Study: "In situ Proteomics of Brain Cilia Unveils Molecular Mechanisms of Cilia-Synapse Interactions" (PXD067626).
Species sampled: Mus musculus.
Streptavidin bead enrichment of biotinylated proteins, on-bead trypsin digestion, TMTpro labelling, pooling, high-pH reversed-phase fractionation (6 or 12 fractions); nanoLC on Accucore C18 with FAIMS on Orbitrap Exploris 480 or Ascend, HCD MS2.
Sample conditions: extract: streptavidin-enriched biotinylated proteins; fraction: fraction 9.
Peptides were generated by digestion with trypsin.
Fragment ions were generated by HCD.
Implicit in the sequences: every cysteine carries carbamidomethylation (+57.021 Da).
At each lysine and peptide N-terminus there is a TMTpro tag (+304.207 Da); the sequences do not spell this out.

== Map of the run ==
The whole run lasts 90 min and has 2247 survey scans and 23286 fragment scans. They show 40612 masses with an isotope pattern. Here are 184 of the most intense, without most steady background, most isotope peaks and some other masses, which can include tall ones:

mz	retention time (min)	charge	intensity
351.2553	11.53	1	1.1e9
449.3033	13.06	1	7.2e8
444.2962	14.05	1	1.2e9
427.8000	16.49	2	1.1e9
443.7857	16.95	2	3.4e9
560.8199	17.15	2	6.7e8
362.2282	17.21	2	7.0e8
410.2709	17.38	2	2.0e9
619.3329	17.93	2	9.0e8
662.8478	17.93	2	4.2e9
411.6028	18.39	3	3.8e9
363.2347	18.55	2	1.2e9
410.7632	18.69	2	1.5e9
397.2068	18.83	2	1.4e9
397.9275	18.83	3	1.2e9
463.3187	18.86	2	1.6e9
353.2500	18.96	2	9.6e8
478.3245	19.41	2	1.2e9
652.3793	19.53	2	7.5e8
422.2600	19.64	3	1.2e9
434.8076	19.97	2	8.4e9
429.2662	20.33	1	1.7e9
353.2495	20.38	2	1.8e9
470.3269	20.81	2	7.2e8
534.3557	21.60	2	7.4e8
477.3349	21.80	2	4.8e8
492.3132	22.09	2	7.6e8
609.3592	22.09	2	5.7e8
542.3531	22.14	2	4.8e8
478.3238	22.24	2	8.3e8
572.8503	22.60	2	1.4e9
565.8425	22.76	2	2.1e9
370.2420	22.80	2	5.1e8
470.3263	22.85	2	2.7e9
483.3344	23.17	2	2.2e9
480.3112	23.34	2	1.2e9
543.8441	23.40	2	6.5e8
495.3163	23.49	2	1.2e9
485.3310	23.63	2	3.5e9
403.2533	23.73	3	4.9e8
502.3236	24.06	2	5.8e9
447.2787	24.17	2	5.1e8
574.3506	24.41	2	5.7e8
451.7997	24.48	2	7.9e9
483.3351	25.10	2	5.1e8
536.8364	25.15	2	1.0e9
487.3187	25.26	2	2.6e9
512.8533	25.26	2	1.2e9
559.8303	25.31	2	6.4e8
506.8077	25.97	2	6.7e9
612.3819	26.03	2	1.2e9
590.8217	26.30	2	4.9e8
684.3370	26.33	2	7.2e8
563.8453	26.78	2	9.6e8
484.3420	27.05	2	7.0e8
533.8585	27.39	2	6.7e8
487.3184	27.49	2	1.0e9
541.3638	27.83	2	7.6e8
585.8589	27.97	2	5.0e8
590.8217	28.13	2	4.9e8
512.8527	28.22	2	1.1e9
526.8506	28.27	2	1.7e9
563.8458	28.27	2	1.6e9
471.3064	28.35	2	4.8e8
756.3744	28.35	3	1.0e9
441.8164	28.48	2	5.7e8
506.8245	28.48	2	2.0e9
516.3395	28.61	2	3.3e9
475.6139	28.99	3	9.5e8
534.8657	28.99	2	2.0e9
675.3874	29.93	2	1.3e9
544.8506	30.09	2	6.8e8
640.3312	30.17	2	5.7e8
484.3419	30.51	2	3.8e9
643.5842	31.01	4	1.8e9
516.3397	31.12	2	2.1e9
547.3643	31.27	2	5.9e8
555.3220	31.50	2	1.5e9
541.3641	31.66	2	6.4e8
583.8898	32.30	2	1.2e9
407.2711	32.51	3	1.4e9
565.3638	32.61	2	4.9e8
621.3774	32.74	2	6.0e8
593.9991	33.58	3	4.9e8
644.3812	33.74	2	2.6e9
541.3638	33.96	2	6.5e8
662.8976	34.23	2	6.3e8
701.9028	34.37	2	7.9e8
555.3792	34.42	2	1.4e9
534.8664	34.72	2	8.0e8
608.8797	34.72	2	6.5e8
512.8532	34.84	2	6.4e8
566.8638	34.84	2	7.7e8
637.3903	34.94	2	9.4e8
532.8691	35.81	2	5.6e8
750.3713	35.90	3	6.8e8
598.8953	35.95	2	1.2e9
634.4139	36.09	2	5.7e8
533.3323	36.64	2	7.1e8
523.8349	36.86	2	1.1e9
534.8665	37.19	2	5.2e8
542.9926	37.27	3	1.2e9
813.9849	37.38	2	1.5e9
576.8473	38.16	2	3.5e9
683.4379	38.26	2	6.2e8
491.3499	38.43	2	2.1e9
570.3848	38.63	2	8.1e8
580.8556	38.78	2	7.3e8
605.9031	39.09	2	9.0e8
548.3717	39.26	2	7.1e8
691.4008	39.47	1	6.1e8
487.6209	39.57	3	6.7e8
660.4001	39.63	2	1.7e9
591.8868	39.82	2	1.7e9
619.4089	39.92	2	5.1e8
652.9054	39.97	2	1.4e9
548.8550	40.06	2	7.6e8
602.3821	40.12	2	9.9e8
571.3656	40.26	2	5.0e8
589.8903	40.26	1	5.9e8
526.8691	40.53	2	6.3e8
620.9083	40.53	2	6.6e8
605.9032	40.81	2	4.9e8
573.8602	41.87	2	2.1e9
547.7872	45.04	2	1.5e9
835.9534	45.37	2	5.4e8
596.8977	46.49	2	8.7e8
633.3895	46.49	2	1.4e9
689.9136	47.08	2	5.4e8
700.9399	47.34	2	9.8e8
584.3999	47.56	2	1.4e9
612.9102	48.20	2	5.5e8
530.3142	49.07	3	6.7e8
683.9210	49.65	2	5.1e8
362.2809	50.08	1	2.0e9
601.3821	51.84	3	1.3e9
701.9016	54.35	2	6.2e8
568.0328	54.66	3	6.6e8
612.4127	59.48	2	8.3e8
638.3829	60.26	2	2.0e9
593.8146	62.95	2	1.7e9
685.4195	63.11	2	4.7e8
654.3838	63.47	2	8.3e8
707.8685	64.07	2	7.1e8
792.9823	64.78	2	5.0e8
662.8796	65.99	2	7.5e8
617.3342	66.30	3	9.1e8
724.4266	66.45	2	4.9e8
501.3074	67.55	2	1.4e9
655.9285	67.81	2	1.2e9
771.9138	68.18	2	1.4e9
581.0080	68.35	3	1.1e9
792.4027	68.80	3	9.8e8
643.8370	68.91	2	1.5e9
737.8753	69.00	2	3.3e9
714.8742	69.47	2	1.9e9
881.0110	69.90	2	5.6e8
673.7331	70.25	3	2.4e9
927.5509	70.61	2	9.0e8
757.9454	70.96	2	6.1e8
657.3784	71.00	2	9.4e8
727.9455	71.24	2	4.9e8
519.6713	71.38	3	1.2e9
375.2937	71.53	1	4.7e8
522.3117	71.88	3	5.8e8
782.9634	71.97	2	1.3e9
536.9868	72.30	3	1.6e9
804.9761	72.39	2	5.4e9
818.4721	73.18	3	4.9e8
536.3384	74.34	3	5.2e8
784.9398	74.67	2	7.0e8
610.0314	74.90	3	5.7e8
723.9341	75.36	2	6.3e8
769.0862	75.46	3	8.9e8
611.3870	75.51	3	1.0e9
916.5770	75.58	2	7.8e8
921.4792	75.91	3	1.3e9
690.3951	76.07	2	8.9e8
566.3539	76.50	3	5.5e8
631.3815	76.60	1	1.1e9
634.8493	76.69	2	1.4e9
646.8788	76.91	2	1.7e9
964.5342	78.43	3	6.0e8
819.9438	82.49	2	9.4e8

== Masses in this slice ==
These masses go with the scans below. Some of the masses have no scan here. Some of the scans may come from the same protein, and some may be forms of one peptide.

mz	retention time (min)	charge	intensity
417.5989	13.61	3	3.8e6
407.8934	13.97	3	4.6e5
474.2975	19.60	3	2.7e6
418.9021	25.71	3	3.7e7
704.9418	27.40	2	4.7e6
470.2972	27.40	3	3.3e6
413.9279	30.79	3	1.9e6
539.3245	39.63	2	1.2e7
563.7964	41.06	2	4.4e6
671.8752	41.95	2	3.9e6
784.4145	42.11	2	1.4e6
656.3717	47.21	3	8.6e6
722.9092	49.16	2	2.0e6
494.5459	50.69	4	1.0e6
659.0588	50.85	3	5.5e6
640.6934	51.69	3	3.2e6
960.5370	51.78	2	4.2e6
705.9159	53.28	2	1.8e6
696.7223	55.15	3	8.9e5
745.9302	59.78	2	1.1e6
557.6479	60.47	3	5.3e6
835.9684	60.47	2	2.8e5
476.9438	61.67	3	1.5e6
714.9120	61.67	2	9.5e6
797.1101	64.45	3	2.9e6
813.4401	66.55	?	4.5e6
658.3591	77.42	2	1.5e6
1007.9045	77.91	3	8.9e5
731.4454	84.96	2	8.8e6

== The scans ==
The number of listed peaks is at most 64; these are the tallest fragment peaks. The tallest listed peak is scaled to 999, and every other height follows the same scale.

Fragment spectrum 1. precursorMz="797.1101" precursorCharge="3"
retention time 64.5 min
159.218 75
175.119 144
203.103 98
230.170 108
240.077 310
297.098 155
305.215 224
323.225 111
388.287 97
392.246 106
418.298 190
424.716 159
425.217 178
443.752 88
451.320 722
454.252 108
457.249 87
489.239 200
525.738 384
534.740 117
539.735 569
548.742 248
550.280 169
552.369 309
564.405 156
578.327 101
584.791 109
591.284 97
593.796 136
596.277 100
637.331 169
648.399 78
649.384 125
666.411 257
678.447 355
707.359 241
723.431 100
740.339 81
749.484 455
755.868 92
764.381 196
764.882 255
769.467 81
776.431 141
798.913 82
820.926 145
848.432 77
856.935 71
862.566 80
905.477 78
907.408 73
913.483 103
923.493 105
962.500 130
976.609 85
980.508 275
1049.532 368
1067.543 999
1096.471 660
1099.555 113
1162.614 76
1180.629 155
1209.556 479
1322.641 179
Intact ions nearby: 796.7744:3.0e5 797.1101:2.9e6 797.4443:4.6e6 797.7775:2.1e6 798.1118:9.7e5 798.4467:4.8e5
Best candidate: LCPTHADSLNNLANIK
Probability correct: 0.99
Annotation: 451.320 y1 | 749.484 y4 | 678.447 y3 | 764.882 b11(2+)+i | 707.359 b10(2+) | 305.215 cleaved tag | 764.381 b11(2+) | 418.298 b1 | 550.280 b7(2+) | 564.405 y2 | 820.926 b12(2+) | 776.431 b4 | 593.796 b8(2+) | 1099.555 b7 | 584.791 b8-H2O(2+) | 913.483 b5 | 578.327 b2 | 755.868 b11-NH3(2+) | 457.249 b5(2+) | 976.609 y6 | 862.566 y5

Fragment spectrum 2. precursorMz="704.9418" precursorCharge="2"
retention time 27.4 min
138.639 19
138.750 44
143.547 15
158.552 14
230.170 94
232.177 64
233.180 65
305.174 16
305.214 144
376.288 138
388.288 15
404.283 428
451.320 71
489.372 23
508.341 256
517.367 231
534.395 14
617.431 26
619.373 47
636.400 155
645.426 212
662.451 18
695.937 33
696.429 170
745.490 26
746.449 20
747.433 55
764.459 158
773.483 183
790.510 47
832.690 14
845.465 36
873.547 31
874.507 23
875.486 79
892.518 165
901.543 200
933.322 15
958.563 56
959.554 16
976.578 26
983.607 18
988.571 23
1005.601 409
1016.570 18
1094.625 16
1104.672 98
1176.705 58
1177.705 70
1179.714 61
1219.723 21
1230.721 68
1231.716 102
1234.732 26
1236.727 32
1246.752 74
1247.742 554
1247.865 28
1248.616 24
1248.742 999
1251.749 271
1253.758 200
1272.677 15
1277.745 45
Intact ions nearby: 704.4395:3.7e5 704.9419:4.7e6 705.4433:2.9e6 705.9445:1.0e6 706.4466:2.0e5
Best candidate: VLQQQGK
Probability correct: 0.99
Annotation: 404.283 b1 | 1005.601 y6 | 508.341 y2 | 517.367 b2 | 645.426 b3 | 901.543 b5 | 773.483 b4 | 696.429 precursor-NH3(2+) | 892.518 y5 | 764.459 y4 | 636.400 y3 | 305.214 cleaved tag | 376.288 a1 | 875.486 y5-NH3 | 451.320 y1 | 958.563 b6 | 747.433 y4-NH3 | 619.373 y3-NH3 | 695.937 precursor-H2O(2+) | 873.547 a5 | 745.490 a4 | 617.431 a3 | 988.571 y6-NH3 | 489.372 a2 | 746.449 y4-H2O

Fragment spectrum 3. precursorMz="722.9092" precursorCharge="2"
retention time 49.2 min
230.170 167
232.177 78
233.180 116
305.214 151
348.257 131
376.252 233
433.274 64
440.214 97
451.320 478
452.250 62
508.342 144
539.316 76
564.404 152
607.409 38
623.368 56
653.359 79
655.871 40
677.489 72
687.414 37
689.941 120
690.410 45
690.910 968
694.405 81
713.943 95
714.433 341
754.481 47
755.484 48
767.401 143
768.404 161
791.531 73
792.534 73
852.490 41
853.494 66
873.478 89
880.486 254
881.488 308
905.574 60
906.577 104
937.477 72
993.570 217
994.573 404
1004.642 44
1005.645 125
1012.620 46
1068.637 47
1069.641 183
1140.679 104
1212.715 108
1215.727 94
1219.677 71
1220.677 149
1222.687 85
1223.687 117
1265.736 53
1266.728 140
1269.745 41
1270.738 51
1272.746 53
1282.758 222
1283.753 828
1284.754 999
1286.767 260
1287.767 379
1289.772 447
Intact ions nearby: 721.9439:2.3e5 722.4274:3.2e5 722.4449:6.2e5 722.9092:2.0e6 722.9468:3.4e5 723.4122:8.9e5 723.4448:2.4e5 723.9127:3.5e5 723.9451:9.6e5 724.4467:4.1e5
Best candidate: M[Oxidation]LWADGK
Probability correct: 0.90
Annotation: 690.910 precursor-CH4SO(2+) | 451.320 y1 | 880.486 y5 | 993.570 y6 | 305.214 cleaved tag | 508.342 y2 | 873.478 b5-CH4SO | 694.405 y4 | 937.477 b5 | 452.250 b1 | 623.368 y3 | 687.414 b3-CH4SO

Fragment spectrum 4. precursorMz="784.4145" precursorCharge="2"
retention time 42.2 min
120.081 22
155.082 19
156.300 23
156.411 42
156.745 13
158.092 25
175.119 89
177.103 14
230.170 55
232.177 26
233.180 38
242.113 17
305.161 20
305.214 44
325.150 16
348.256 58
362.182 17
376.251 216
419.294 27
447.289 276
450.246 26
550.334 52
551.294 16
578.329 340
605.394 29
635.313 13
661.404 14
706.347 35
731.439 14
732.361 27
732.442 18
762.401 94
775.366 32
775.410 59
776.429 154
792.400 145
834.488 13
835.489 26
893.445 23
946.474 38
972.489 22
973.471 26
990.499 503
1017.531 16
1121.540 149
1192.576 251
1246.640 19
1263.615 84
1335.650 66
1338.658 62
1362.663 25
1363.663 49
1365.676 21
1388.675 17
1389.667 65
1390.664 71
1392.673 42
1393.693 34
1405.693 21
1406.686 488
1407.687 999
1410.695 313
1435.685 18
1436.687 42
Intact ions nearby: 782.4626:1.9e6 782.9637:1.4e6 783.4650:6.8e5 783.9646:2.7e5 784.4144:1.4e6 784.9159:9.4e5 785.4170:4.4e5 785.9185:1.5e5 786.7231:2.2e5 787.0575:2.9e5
Best candidate: AAMPTPGSTAGFR
Probability correct: 0.99
Annotation: 990.499 y10 | 578.329 b3 | 447.289 b2 | 1192.576 y12 | 376.251 b1 | 776.429 b5 | 1121.540 y11 | 792.400 y8 | 175.119 y1 | 775.410 precursor-H2O(2+) | 348.256 a1 | 550.334 a3 | 305.214 cleaved tag | 775.366 y8-NH3 | 419.294 a2 | 973.471 y10-NH3 | 450.246 y4 | 158.092 y1-NH3 | 893.445 y9 | 972.489 y10-H2O | 120.081 F immonium | 305.161 y2-NH3 | 1246.640 b11 | 155.082 internal PG | 242.113 internal PGS | 362.182 y3-NH3 | 1017.531 b8 | 551.294 y5

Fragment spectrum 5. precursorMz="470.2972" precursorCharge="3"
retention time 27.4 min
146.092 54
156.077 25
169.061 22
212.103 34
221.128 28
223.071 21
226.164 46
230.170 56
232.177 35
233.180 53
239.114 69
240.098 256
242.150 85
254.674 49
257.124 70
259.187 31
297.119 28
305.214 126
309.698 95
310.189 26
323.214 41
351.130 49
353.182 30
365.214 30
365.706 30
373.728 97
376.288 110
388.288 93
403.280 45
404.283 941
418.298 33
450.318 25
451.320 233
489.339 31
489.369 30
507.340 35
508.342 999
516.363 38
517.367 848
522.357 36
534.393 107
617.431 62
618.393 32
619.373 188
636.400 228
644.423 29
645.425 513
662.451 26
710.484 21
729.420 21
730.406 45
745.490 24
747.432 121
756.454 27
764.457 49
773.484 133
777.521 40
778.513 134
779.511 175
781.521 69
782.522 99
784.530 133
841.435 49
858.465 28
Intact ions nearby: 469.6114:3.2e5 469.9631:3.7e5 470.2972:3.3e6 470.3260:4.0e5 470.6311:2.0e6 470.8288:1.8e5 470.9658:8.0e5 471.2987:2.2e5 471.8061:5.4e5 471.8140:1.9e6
The same neutral mass as scan 2, at another charge and at about the same time. Shared peaks include scan 2's b1, b2, b3, b4, y1, y2, y3 and y4.
Best candidate: VLQQQGK
Probability correct: 0.99
Annotation: 508.342 y2 | 404.283 b1 | 517.367 b2 | 645.425 b3 | 451.320 y1 | 636.400 y3 | 619.373 y3-NH3 | 773.484 b4 | 305.214 cleaved tag | 747.432 y4-NH3 | 376.288 a1 | 242.150 internal LQ | 257.124 internal QQ | 617.431 a3 | 764.457 y4 | 254.674 y2(2+) | 226.164 y1(2+) | 618.393 y3-H2O | 489.369 a2 | 756.454 b4-NH3 | 310.189 y3-NH3(2+) | 745.490 a4

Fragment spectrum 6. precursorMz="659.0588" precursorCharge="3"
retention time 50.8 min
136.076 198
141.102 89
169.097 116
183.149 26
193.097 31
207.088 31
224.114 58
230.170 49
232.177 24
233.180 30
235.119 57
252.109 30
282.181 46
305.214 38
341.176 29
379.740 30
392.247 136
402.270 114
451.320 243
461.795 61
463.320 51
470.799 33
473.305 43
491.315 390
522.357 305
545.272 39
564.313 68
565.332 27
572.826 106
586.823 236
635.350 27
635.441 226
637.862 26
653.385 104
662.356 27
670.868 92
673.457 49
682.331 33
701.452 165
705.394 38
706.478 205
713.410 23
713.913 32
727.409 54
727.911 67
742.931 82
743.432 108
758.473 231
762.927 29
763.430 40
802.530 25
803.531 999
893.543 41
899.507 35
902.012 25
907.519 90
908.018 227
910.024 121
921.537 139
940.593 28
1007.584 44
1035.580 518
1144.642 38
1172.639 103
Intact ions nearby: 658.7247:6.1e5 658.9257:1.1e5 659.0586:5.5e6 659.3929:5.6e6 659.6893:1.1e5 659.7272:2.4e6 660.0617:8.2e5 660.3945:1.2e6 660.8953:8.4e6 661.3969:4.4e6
Best candidate: SVPIGYNHPALAK
Probability correct: 0.99
Annotation: 803.531 y5 | 1035.580 b7 | 491.315 b2 | 522.357 y2 | 451.320 y1 | 586.823 b8(2+) | 758.473 b5 | 635.441 y3 | 706.478 y4 | 136.076 Y immonium | 701.452 b4 | 921.537 b6 | 392.247 b1 | 169.097 internal PA | 402.270 y5(2+) | 743.432 y11(2+)+i | 653.385 precursor-NH3(3+) | 1172.639 b8 | 670.868 b10(2+) | 141.102 internal PA-CO | 742.931 y11(2+) | 727.911 b11(2+)+i | 224.114 internal NH-CO | 235.119 internal HP | 727.409 b11(2+) | 463.320 a2 | 673.457 a4 | 282.181 internal PAL | 1007.584 a7 | 473.305 b2-H2O | 893.543 a6 | 763.430 b12(2+)+i | 545.272 internal PIGYN | 305.214 cleaved tag | 1144.642 a8 | 682.331 internal PIGYNH | 470.799 y6(2+) | 252.109 internal NH | 762.927 b12(2+) | 940.593 y6 | 635.350 b9(2+) | 662.356 b10-NH3(2+) | 637.862 y9(2+)

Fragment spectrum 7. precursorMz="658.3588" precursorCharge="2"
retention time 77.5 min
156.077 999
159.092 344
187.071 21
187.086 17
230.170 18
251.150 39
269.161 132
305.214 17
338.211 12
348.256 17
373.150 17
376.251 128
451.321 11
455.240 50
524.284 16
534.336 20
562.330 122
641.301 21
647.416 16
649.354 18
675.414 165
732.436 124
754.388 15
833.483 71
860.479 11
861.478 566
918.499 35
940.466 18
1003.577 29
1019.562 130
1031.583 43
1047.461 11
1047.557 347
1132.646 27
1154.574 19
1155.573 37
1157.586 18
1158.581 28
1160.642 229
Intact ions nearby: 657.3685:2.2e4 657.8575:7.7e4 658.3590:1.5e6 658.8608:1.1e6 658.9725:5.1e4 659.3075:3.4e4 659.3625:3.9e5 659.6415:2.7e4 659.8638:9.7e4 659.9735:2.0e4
Best candidate: AWLGEWLH
Probability correct: 0.99
Annotation: 156.077 y1 | 861.478 b5 | 1047.557 b6 | 159.092 W immonium | 1160.642 b7 | 675.414 b3 | 269.161 y2 | 1019.562 a6 | 376.251 b1 | 732.436 b4 | 562.330 b2 | 833.483 a5 | 455.240 y3 | 251.150 y2-H2O | 1132.646 a7 | 187.071 internal GE | 641.301 y5 | 534.336 a2 | 940.466 y7 | 649.354 precursor-H2O(2+) | 348.256 a1 | 373.150 internal GEW | 305.214 cleaved tag | 647.416 a3 | 754.388 y6

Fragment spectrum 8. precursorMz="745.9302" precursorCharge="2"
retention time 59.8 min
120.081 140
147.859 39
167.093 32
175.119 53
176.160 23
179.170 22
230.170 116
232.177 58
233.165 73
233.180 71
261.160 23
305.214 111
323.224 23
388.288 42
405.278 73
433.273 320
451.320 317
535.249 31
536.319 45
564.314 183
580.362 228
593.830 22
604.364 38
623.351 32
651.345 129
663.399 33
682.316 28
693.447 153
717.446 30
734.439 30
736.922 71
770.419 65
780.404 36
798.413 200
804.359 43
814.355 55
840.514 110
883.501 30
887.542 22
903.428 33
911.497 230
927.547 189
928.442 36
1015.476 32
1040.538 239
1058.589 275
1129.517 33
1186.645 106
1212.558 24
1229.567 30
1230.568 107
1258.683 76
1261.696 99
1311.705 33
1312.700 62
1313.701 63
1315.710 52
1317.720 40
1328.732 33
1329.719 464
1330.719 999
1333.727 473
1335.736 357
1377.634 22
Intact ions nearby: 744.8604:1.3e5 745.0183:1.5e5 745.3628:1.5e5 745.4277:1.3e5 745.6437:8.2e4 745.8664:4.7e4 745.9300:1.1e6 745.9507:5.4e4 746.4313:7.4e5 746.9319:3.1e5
Best candidate: QMSFLEK
Probability correct: 0.99
Annotation: 433.273 b1 | 451.320 y1 | 1058.589 y6 | 1040.538 b6 | 911.497 b5 | 580.362 y2 | 798.413 b4 | 927.547 y5 | 564.314 b2 | 693.447 y3 | 120.081 F immonium | 651.345 b3 | 305.214 cleaved tag | 840.514 y4 | 405.278 a1 | 233.165 internal FL-CO | 736.922 precursor-H2O(2+) | 770.419 a4 | 536.319 a2 | 780.404 b4-H2O | 623.351 a3 | 883.501 a5 | 261.160 internal FL

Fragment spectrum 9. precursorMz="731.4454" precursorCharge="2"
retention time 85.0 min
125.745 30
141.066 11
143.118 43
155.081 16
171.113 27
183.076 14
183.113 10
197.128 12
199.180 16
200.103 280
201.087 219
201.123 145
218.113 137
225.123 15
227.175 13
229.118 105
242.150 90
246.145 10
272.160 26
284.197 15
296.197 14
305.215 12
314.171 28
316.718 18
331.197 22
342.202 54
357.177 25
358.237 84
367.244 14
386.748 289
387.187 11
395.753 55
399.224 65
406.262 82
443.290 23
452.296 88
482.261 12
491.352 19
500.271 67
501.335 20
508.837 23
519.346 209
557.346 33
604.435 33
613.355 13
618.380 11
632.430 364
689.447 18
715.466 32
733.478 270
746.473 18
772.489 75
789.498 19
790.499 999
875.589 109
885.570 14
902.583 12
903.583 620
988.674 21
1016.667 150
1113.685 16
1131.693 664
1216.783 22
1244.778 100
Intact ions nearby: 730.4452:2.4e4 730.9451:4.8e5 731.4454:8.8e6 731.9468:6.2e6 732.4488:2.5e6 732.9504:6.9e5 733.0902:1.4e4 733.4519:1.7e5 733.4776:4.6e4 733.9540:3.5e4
Best candidate: TLLTGLLDLQA
Probability correct: 0.99
Annotation: 790.499 b5 | 1131.693 b8 | 903.583 b6 | 632.430 b3 | 200.103 y2-H2O | 733.478 b4 | 201.087 y2-NH3 | 519.346 b2 | 1016.667 b7 | 201.123 internal LD-CO | 218.113 y2 | 875.589 a6 | 229.118 internal LD | 1244.778 b9 | 242.150 internal LQ | 406.262 b1 | 772.489 b5-H2O | 399.224 internal GLLD | 342.202 internal LLD | 143.118 internal GL-CO | 604.435 a3 | 715.466 b4-H2O | 314.171 y3-NH3 | 171.113 internal GL | 272.160 internal LTG | 357.177 internal DLQ | 1216.783 a9 | 331.197 y3 | 988.674 a7 | 501.335 b2-H2O | 491.352 a2 | 1113.685 b8-H2O | 199.180 internal LL-CO | 284.197 internal GLL | 885.570 b6-H2O | 227.175 internal LL | 305.215 cleaved tag

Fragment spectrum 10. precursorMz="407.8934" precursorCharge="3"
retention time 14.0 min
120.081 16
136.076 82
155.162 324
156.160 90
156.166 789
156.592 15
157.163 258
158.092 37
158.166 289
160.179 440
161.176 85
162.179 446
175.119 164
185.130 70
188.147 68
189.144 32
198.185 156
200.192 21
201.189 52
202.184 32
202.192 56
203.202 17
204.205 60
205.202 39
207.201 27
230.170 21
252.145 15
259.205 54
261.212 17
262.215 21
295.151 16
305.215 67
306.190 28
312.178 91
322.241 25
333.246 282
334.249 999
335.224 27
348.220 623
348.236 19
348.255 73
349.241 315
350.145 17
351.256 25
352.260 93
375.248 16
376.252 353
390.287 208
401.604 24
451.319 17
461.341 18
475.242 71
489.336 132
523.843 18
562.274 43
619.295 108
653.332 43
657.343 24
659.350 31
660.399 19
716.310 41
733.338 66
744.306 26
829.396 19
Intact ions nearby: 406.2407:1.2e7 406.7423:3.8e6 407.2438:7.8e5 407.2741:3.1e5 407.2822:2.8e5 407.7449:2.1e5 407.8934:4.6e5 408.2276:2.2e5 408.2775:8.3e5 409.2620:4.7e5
Best candidate: AINGSYHR
Probability correct: 0.99
Annotation: 376.252 b1 | 175.119 y1 | 489.336 b2 | 619.295 y5 | 312.178 y2 | 136.076 Y immonium | 348.255 a1 | 475.242 y3 | 305.215 cleaved tag | 733.338 y6 | 562.274 y4 | 716.310 y6-NH3 | 158.092 y1-NH3 | 829.396 y7-NH3 | 660.399 b4 | 461.341 a2 | 295.151 y2-NH3 | 156.592 y2(2+)

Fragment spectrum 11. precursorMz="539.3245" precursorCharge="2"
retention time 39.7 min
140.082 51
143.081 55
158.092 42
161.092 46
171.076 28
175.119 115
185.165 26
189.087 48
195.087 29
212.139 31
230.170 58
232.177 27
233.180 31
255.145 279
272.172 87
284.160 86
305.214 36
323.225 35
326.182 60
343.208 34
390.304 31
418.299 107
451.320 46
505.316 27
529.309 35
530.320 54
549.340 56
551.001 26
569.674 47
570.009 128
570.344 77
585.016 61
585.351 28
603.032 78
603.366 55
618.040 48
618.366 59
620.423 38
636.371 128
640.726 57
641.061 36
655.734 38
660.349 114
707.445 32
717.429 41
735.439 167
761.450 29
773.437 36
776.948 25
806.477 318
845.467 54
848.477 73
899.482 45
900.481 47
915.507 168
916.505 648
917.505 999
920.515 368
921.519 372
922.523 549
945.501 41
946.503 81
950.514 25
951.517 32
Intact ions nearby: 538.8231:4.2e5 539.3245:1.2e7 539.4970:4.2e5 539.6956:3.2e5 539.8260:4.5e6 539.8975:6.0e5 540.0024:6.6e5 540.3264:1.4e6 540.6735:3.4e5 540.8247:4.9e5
Best candidate: LMSVAPR
Probability correct: 0.99
Annotation: 806.477 b5 | 255.145 y2-NH3 | 735.439 b4 | 636.371 b3 | 175.119 y1 | 660.349 y6 | 418.299 b1 | 272.172 y2 | 326.182 y3-NH3 | 618.366 b3-H2O | 549.340 b2 | 530.320 precursor-H2O(2+) | 158.092 y1-NH3 | 717.429 b4-H2O | 305.214 cleaved tag | 529.309 y5 | 343.208 y3 | 707.445 a4 | 390.304 a1

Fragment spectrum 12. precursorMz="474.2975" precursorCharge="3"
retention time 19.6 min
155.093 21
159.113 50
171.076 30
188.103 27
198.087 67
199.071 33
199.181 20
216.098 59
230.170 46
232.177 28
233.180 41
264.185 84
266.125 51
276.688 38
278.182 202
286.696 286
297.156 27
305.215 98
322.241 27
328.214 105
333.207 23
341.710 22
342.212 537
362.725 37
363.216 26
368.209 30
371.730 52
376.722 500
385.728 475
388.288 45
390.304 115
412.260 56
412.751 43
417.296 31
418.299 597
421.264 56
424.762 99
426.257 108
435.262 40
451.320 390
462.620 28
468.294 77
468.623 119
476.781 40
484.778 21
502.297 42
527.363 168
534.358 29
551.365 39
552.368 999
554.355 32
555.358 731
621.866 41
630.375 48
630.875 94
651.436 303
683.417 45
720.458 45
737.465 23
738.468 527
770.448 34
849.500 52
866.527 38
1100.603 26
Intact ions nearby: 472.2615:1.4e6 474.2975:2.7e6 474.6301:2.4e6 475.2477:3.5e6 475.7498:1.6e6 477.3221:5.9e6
Best candidate: LHQSVTK
Probability correct: 0.99
Annotation: 552.368 y2 | 555.358 b2 | 418.299 b1 | 342.212 b3(2+) | 738.468 y4 | 376.722 b4-H2O(2+) | 385.728 b4(2+) | 451.320 y1 | 651.436 y3 | 278.182 b2(2+) | 527.363 a2 | 468.623 precursor-NH3(3+) | 390.304 a1 | 426.257 b5-H2O(2+) | 424.762 y5-H2O(2+) | 305.215 cleaved tag | 468.294 precursor-H2O(3+) | 198.087 internal QS-H2O | 216.098 internal QS | 849.500 y5-NH3 | 266.125 internal HQ | 720.458 y4-H2O | 683.417 b3 | 502.297 y6(2+) | 435.262 b5(2+) | 476.781 b6-H2O(2+) | 866.527 y5 | 276.688 y2(2+) | 770.448 b4 | 534.358 y2-H2O | 188.103 internal QS-CO | 333.207 b3-H2O(2+)

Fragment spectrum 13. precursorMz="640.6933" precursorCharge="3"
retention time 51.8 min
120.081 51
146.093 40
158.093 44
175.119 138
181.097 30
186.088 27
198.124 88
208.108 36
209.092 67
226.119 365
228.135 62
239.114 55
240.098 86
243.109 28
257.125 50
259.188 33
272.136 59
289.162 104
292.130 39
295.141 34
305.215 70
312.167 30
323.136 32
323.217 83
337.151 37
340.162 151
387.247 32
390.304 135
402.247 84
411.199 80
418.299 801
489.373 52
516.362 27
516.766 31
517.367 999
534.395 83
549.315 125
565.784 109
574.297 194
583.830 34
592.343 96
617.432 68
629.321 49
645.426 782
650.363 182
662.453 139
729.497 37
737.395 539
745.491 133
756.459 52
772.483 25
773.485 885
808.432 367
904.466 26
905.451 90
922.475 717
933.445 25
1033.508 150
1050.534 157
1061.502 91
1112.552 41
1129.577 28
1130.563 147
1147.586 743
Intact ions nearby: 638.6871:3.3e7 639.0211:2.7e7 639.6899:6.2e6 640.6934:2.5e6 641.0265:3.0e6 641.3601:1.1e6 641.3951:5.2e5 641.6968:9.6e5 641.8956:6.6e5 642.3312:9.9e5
Best candidate: LVQQPQNASTFINR
Probability correct: 0.99
Annotation: 517.367 b2 | 773.485 b4 | 418.299 b1 | 645.426 b3 | 1147.586 y10 | 922.475 y8 | 737.395 y6 | 808.432 y7 | 226.119 internal QP | 574.297 y10(2+) | 650.363 y5 | 1050.534 y9 | 340.162 internal PQN | 1033.508 y9-NH3 | 1130.563 y10-NH3 | 175.119 y1 | 390.304 a1 | 745.491 a4 | 549.315 y4 | 565.784 y10-NH3(2+) | 289.162 y2 | 905.451 y8-NH3 | 198.124 internal QP-CO | 402.247 y3 | 411.199 internal PQNA | 305.215 cleaved tag | 617.432 a3 | 228.135 internal VQ | 272.136 y2-NH3 | 489.373 a2 | 756.459 b4-NH3 | 120.081 F immonium | 257.125 internal QQ | 629.321 y11-H2O(2+) | 158.093 y1-NH3 | 516.766 y9-H2O(2+) | 1129.577 y10-H2O | 243.109 internal QN | 186.088 internal NA | 904.466 y8-H2O

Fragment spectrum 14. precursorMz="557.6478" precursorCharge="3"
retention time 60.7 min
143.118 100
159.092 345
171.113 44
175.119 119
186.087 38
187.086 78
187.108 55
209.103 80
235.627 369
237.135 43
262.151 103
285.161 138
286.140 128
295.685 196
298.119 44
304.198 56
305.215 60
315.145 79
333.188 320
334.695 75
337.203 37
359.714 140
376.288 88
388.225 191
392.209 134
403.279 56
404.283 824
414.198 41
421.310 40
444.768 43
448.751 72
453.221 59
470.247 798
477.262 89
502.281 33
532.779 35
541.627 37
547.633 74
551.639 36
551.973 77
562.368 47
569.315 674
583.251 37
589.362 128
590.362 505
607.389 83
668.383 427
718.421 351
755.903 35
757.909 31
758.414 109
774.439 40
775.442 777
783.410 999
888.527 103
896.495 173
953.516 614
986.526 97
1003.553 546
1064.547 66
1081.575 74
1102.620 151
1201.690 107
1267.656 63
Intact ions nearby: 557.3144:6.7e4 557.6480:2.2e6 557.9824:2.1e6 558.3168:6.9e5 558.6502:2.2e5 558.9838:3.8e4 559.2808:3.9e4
Best candidate: VWQGLDVVHASR
Probability correct: 0.99
Annotation: 783.410 y7 | 404.283 b1 | 470.247 y4 | 775.442 b4 | 569.315 y5 | 953.516 y9 | 1003.553 b6 | 590.362 b2 | 668.383 y6 | 235.627 y4(2+) | 718.421 b3 | 159.092 W immonium | 333.188 y3 | 896.495 y8 | 1102.620 b7 | 285.161 y5(2+) | 392.209 y7(2+) | 286.140 internal GLD | 175.119 y1 | 758.414 b4-NH3 | 1201.690 b8 | 888.527 b5 | 262.151 y2 | 143.118 internal GL-CO | 986.526 b6-NH3 | 477.262 y9(2+) | 376.288 a1 | 209.103 internal HA | 315.145 internal WQ | 551.973 precursor-NH3(3+) | 334.695 y6(2+) | 1081.575 y10 | 448.751 y8(2+) | 1064.547 y10-NH3 | 1267.656 y11 | 305.215 cleaved tag | 453.221 y4-NH3 | 562.368 a2 | 171.113 internal GL | 237.135 internal VH | 414.198 internal QGLD | 186.087 internal QG | 551.639 precursor-H2O(3+) | 532.779 y10-NH3(2+)

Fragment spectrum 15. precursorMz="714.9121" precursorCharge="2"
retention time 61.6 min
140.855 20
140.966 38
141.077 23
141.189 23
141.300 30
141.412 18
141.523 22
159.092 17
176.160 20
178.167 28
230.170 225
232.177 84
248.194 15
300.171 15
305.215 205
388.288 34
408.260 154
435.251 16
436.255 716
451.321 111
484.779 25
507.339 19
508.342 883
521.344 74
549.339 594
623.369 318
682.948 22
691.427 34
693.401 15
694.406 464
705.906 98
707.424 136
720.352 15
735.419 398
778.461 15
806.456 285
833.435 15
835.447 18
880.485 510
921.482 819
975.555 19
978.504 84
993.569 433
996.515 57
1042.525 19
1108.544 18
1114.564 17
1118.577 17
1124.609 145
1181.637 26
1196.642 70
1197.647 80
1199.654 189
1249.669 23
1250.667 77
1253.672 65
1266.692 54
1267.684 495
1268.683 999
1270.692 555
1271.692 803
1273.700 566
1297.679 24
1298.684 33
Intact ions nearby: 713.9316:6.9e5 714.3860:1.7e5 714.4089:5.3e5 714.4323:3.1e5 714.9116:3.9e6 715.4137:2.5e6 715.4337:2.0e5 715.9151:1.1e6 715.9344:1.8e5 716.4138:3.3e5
Against scan 3, this peptide measures about 15.99 Da lighter. Recurring here: that scan's y1, y2, y3, y4, y5 and y6. Shifted by that mass: that scan's b1 to 436.255, b5 to 921.482.
Best candidate: MLWADGK
Probability correct: 0.99
Annotation: 508.342 y2 | 921.482 b5 | 436.255 b1 | 549.339 b2 | 880.485 y5 | 694.406 y4 | 993.569 y6 | 735.419 b3 | 623.369 y3 | 806.456 b4 | 305.215 cleaved tag | 408.260 a1 | 707.424 a3 | 451.321 y1 | 705.906 precursor-H2O(2+) | 978.504 b6 | 521.344 a2 | 975.555 y6-H2O | 159.092 W immonium | 778.461 a4 | 300.171 internal LW

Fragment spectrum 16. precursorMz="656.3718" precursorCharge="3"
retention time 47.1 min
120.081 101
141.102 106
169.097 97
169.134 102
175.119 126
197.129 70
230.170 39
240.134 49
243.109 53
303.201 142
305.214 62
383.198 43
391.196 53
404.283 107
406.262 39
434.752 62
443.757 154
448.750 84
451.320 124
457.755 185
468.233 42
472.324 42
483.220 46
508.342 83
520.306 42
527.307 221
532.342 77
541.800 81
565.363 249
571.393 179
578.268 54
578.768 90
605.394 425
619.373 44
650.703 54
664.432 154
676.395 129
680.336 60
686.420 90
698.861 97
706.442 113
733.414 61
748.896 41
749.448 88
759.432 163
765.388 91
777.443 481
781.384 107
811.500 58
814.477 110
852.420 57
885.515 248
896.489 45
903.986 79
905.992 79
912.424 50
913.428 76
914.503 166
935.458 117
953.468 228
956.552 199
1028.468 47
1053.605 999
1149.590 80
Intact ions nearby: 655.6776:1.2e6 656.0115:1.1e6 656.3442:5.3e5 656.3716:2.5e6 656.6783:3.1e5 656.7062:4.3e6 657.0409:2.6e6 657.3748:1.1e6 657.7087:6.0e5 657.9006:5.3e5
Best candidate: VQSGTHPAAQDVLALR
Probability correct: 0.99
Annotation: 1053.605 y10 | 777.443 b5 | 885.515 y8 | 527.307 y10(2+) | 956.552 y9 | 457.755 b6(2+) | 571.393 y5 | 914.503 b6 | 759.432 b5-H2O | 676.395 b4 | 175.119 y1 | 814.477 y7 | 404.283 b1 | 141.102 internal PA-CO | 169.097 internal PA | 698.861 b11(2+) | 686.420 y6 | 749.448 a5 | 448.750 b6-H2O(2+) | 541.800 b8(2+) | 532.342 b2 | 434.752 y8-NH3(2+) | 305.214 cleaved tag | 240.134 internal PAA | 483.220 internal PAAQD | 896.489 b6-H2O | 619.373 b3 | 472.324 y4

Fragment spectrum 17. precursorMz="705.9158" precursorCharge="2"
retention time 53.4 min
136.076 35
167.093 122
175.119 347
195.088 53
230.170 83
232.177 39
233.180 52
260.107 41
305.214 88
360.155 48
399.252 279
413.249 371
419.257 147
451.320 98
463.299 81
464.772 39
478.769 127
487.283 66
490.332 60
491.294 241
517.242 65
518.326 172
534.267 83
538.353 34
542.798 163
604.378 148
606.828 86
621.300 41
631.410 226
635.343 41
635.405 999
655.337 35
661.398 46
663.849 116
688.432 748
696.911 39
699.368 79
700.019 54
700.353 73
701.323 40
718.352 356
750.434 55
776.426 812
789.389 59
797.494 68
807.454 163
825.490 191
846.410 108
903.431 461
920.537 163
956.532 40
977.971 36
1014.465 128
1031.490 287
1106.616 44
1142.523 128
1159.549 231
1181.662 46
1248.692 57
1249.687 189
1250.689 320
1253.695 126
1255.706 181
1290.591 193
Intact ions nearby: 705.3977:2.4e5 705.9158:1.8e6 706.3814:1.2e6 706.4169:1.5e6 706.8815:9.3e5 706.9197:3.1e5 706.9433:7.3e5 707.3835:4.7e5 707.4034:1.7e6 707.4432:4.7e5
Best candidate: WLGDPSK
Probability correct: 0.99
Annotation: 635.405 y3 | 776.426 b4 | 491.294 b1 | 920.537 y6 | 807.454 y5 | 604.378 b2 | 451.320 y1 | 305.214 cleaved tag | 463.299 a1 | 750.434 y4 | 661.398 b3 | 696.911 precursor-H2O(2+) | 538.353 y2

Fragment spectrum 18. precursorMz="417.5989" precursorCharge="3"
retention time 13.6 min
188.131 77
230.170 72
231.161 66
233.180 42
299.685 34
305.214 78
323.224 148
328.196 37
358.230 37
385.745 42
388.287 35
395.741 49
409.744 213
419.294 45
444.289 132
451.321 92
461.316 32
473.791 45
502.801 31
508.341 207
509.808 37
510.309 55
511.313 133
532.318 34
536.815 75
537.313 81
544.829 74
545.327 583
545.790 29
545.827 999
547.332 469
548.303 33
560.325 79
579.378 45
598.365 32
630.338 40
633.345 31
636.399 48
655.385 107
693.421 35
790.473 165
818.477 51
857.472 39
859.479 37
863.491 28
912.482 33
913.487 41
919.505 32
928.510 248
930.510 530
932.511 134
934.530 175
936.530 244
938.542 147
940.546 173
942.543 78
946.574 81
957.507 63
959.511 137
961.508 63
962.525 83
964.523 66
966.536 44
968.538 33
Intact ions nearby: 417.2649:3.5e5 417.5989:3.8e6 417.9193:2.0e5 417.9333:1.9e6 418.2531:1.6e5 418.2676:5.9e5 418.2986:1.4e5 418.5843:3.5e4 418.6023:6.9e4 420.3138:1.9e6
Best candidate: RPGGAGK
Probability correct: 0.90
Annotation: 508.341 y2 | 790.473 y6 | 655.385 b4-NH3 | 451.321 y1 | 305.214 cleaved tag | 231.161 b1(2+) | 395.741 y6(2+) | 636.399 y4 | 579.378 y3 | 328.196 b4-NH3(2+) | 693.421 y5 | 299.685 b3-NH3(2+) | 461.316 b1 | 598.365 b3-NH3

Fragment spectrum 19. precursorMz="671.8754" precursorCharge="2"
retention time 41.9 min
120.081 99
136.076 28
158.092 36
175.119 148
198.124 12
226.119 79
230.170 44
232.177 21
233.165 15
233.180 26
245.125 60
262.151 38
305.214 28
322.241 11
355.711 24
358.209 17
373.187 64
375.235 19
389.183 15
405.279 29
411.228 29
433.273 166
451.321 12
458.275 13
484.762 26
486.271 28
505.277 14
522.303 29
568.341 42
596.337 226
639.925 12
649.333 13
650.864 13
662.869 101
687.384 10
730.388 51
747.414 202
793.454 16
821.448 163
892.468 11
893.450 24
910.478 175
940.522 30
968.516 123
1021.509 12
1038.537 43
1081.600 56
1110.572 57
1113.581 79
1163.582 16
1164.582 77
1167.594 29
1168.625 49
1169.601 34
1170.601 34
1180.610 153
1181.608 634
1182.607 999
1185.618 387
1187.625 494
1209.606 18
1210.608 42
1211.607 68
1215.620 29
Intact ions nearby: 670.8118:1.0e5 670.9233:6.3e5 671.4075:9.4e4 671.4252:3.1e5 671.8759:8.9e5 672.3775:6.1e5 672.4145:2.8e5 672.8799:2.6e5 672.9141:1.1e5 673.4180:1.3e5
Best candidate: QYPQFISR
Probability correct: 0.99
Annotation: 596.337 b2 | 747.414 y6 | 910.478 y7 | 433.273 b1 | 821.448 b4 | 175.119 y1 | 968.516 b5 | 662.869 precursor-H2O(2+) | 120.081 F immonium | 373.187 internal PQF | 245.125 y2-NH3 | 1081.600 b6 | 730.388 y6-NH3 | 1168.625 b7 | 568.341 a2 | 262.151 y2 | 158.092 y1-NH3 | 940.522 a5 | 522.303 y4 | 405.279 a1 | 136.076 Y immonium | 486.271 internal PQFI | 305.214 cleaved tag | 893.450 y7-NH3 | 375.235 y3 | 358.209 y3-NH3 | 793.454 a4 | 389.183 internal YPQ | 505.277 y4-NH3 | 892.468 y7-H2O

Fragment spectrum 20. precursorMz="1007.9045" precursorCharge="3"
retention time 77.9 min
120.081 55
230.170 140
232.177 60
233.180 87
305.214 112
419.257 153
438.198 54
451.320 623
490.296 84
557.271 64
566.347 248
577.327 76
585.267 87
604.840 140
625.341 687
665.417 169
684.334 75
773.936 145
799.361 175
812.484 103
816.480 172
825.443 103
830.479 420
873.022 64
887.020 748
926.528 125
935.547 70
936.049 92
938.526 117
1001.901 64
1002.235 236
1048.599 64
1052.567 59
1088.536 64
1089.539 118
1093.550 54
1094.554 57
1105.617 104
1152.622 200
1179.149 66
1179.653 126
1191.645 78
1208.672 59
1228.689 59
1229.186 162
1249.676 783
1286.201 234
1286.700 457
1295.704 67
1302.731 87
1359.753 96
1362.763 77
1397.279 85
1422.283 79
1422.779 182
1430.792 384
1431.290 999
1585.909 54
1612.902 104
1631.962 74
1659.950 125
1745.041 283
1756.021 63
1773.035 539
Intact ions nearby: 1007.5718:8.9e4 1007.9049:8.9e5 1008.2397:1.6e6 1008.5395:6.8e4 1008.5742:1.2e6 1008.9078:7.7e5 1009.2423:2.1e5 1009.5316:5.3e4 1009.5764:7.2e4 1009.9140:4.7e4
Best candidate: NASTFINRPALGILPPENFVDK
Probability correct: 0.99
Annotation: 1249.676 y8 | 887.020 b14(2+) | 625.341 y8(2+) | 451.320 y1 | 1773.035 b14 | 1286.700 b21(2+)+i | 830.479 b13(2+) | 1745.041 a14 | 566.347 y2 | 1002.235 precursor-NH3(3+) | 1286.201 b21(2+) | 1152.622 y7 | 665.417 y3 | 1229.186 b20(2+)+i | 419.257 b1 | 773.936 b12(2+) | 604.840 b8(2+) | 1179.653 b19(2+)+i | 1659.950 b13 | 926.528 y5 | 938.526 b6 | 305.214 cleaved tag | 1105.617 b18(2+) | 825.443 b5 | 812.484 y4 | 936.049 b15(2+)+i | 585.267 internal PPENF | 490.296 b2 | 1191.645 b8-NH3 | 1362.763 y9 | 577.327 b3 | 684.334 internal PPENFV | 1631.962 a13 | 935.547 b15(2+) | 1179.149 b19(2+) | 1048.599 b17(2+) | 1001.901 precursor-H2O(3+) | 1756.021 b14-NH3 | 1052.567 b7 | 1208.672 b8 | 1228.689 b20(2+) | 120.081 F immonium | 438.198 internal PPEN

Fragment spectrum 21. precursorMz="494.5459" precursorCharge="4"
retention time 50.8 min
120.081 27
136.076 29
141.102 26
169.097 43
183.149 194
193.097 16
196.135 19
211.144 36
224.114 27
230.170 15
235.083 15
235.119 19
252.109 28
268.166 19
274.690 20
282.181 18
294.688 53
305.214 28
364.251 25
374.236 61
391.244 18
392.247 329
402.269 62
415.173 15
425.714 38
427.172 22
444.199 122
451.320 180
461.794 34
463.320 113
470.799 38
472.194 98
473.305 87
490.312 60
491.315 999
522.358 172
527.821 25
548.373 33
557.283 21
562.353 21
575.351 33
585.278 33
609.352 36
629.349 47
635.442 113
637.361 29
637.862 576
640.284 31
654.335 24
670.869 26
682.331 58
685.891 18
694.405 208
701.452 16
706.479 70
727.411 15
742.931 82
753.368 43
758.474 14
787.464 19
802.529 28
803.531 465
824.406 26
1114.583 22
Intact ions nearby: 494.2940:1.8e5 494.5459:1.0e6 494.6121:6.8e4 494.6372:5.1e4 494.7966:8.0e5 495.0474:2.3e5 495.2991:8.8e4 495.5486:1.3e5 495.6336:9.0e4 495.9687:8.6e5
The same neutral mass as scan 6, at another charge and at about the same time. Recurring here: scan 6's y2, y3, y4, y5, y5(2+), y6(2+), y9(2+) and y11(2+).
Best candidate: SVPIGYNHPALAK
Probability correct: 0.99
Annotation: 491.315 b2 | 637.862 y9(2+) | 803.531 y5 | 392.247 b1 | 694.405 y10(2+) | 183.149 internal PI-CO | 451.320 y1 | 522.358 y2 | 463.320 a2 | 635.442 y3 | 472.194 internal GYNH | 473.305 b2-H2O | 742.931 y11(2+) | 706.479 y4 | 402.269 y5(2+) | 682.331 internal PIGYNH | 629.349 y9-NH3(2+) | 169.097 internal PA | 470.799 y6(2+) | 609.352 y8(2+) | 211.144 internal PI | 136.076 Y immonium | 252.109 internal NH | 305.214 cleaved tag | 224.114 internal NH-CO | 141.102 internal PA-CO | 670.869 b10(2+) | 527.821 y7(2+) | 364.251 a1 | 235.119 internal HP | 268.166 internal PIG | 282.181 internal PAL | 685.891 y10-NH3(2+) | 701.452 b4 | 415.173 internal YNH | 727.411 b11(2+) | 758.474 b5

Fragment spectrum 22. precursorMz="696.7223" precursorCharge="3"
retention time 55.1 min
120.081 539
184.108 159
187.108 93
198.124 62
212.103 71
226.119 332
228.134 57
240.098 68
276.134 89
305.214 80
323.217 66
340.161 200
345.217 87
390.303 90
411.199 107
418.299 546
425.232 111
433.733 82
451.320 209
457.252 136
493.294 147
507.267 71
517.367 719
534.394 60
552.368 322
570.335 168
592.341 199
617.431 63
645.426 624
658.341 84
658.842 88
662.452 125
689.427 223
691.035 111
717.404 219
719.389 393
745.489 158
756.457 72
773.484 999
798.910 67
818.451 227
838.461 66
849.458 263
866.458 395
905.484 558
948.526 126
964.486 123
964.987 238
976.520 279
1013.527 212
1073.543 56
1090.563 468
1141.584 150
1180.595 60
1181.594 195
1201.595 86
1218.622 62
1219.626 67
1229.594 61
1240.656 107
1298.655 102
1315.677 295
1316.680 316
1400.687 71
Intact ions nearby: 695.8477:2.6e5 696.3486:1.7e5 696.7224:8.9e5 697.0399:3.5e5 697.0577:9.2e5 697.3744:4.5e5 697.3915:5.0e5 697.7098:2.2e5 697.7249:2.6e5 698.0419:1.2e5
Against scan 13, the neutral mass is about 168.09 Da heavier. Shared peaks include scan 13's b1, b2, b3 and b4. Shifted by that mass: scan 13's y2 to 457.252 (y4 here), y3 to 570.335 (y5 here), y4 to 717.404 (y6 here), y5 to 818.451 (y7 here), y6 to 905.484 (y8 here).
Best candidate: LVQQPQNASTFINRPA
Probability correct: 0.99
Annotation: 773.484 b4 | 517.367 b2 | 645.426 b3 | 905.484 y8 | 418.299 b1 | 120.081 F immonium | 1090.563 y10 | 226.119 internal QP | 1316.680 y12+i | 1315.677 y12 | 976.520 y9 | 818.451 y7 | 717.404 y6 | 340.161 internal PQN | 570.335 y5 | 745.489 a4 | 457.252 y4 | 411.199 internal PQNA | 1298.655 y12-NH3 | 187.108 y2 | 390.303 a1 | 658.842 y12(2+)+i | 1201.595 y11-NH3 | 658.341 y12(2+) | 305.214 cleaved tag | 756.457 b4-NH3 | 1219.626 y11+i | 617.431 a3 | 198.124 internal QP-CO | 1218.622 y11 | 228.134 internal VQ | 1073.543 y10-NH3

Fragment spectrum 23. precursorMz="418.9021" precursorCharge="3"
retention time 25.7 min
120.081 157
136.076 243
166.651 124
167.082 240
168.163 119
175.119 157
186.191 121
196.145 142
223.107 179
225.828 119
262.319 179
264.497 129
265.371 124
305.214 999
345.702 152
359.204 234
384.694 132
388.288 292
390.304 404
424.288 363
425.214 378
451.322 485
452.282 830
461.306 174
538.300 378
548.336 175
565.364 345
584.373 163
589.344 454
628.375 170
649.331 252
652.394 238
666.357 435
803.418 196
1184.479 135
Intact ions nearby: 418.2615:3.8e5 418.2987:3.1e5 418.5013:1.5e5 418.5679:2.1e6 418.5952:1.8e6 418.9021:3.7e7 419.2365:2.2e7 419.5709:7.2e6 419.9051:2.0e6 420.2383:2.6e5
Best candidate: FHQLSYR
Probability correct: 0.95
Annotation: 305.214 cleaved tag | 452.282 b1 | 589.344 b2 | 666.357 y5 | 425.214 y3 | 538.300 y4 | 424.288 a1 | 649.331 y5-NH3 | 136.076 Y immonium | 359.204 b3(2+) | 803.418 y6 | 120.081 F immonium | 175.119 y1

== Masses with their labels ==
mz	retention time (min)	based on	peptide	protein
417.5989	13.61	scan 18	RPGGAGK	Tcf25
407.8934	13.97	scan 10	AINGSYHR	Letmd1
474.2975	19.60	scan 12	LHQSVTK	Cog5
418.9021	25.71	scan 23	FHQLSYR	Letmd1
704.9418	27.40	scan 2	VLQQQGK	Ogt
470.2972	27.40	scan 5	VLQQQGK	Ogt
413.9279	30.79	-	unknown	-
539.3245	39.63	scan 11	LMSVAPR	Abat
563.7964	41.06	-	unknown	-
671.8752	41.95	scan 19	QYPQFISR	Abat
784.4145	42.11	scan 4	AAMPTPGSTAGFR	Cog5
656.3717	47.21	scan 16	VQSGTHPAAQDVLALR	Letmd1
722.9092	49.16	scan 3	M[Oxidation]LWADGK	Letmd1
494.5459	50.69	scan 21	SVPIGYNHPALAK	Abat
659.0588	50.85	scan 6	SVPIGYNHPALAK	Abat
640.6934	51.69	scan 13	LVQQPQNASTFINR	Abat
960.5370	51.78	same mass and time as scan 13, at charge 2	LVQQPQNASTFINR	Abat
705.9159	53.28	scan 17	WLGDPSK	Abat
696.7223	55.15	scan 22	LVQQPQNASTFINRPA	Abat
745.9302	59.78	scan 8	QMSFLEK	Tcf25
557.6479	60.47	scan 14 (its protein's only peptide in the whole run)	VWQGLDVVHASR	Nme3 (rests on one peptide)
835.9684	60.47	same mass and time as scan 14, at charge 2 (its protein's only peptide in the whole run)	VWQGLDVVHASR	Nme3 (rests on one peptide)
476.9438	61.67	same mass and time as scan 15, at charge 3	MLWADGK	Letmd1
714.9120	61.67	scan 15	MLWADGK	Letmd1
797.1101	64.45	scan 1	LCPTHADSLNNLANIK	Ogt
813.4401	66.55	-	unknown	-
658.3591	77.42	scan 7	AWLGEWLH	Letmd1
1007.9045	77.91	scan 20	NASTFINRPALGILPPENFVDK	Abat
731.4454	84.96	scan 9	TLLTGLLDLQA	Abat

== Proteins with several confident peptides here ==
- Scans 1, 2 and 5: 2 peptides of UDP-N-acetylglucosamine--peptide N-acetylglucosaminyltransferase 110 kDa subunit (Ogt, Q8CGY8). These scans cover residues 322-337 and 370-376 of its 1046 residues.
- Scans 3, 7, 10, 15, 16 and 23: 5 peptides of LETM1 domain-containing protein 1 (Letmd1, Q924L1). These scans cover residues 66-73, 95-101, 117-123, 221-236 and 324-331 of its 360 residues.
- Scans 4 and 12: 2 peptides of Conserved oligomeric Golgi complex subunit 5 (Cog5, Q8C0L8). These scans cover residues 284-296 and 556-562 of its 829 residues.
- Scans 6, 9, 11, 13, 17, 19, 20, 21 and 22: 8 peptides of 4-aminobutyrate aminotransferase, mitochondrial (Abat, P61922). These scans cover residues 102-142, 147-153, 382-388 and 414-432 of its 500 residues.
- Scans 8 and 18: 2 peptides of Ribosome quality control complex subunit TCF25 (Tcf25, Q8R3L2). These scans cover residues 47-53 and 350-356 of its 676 residues.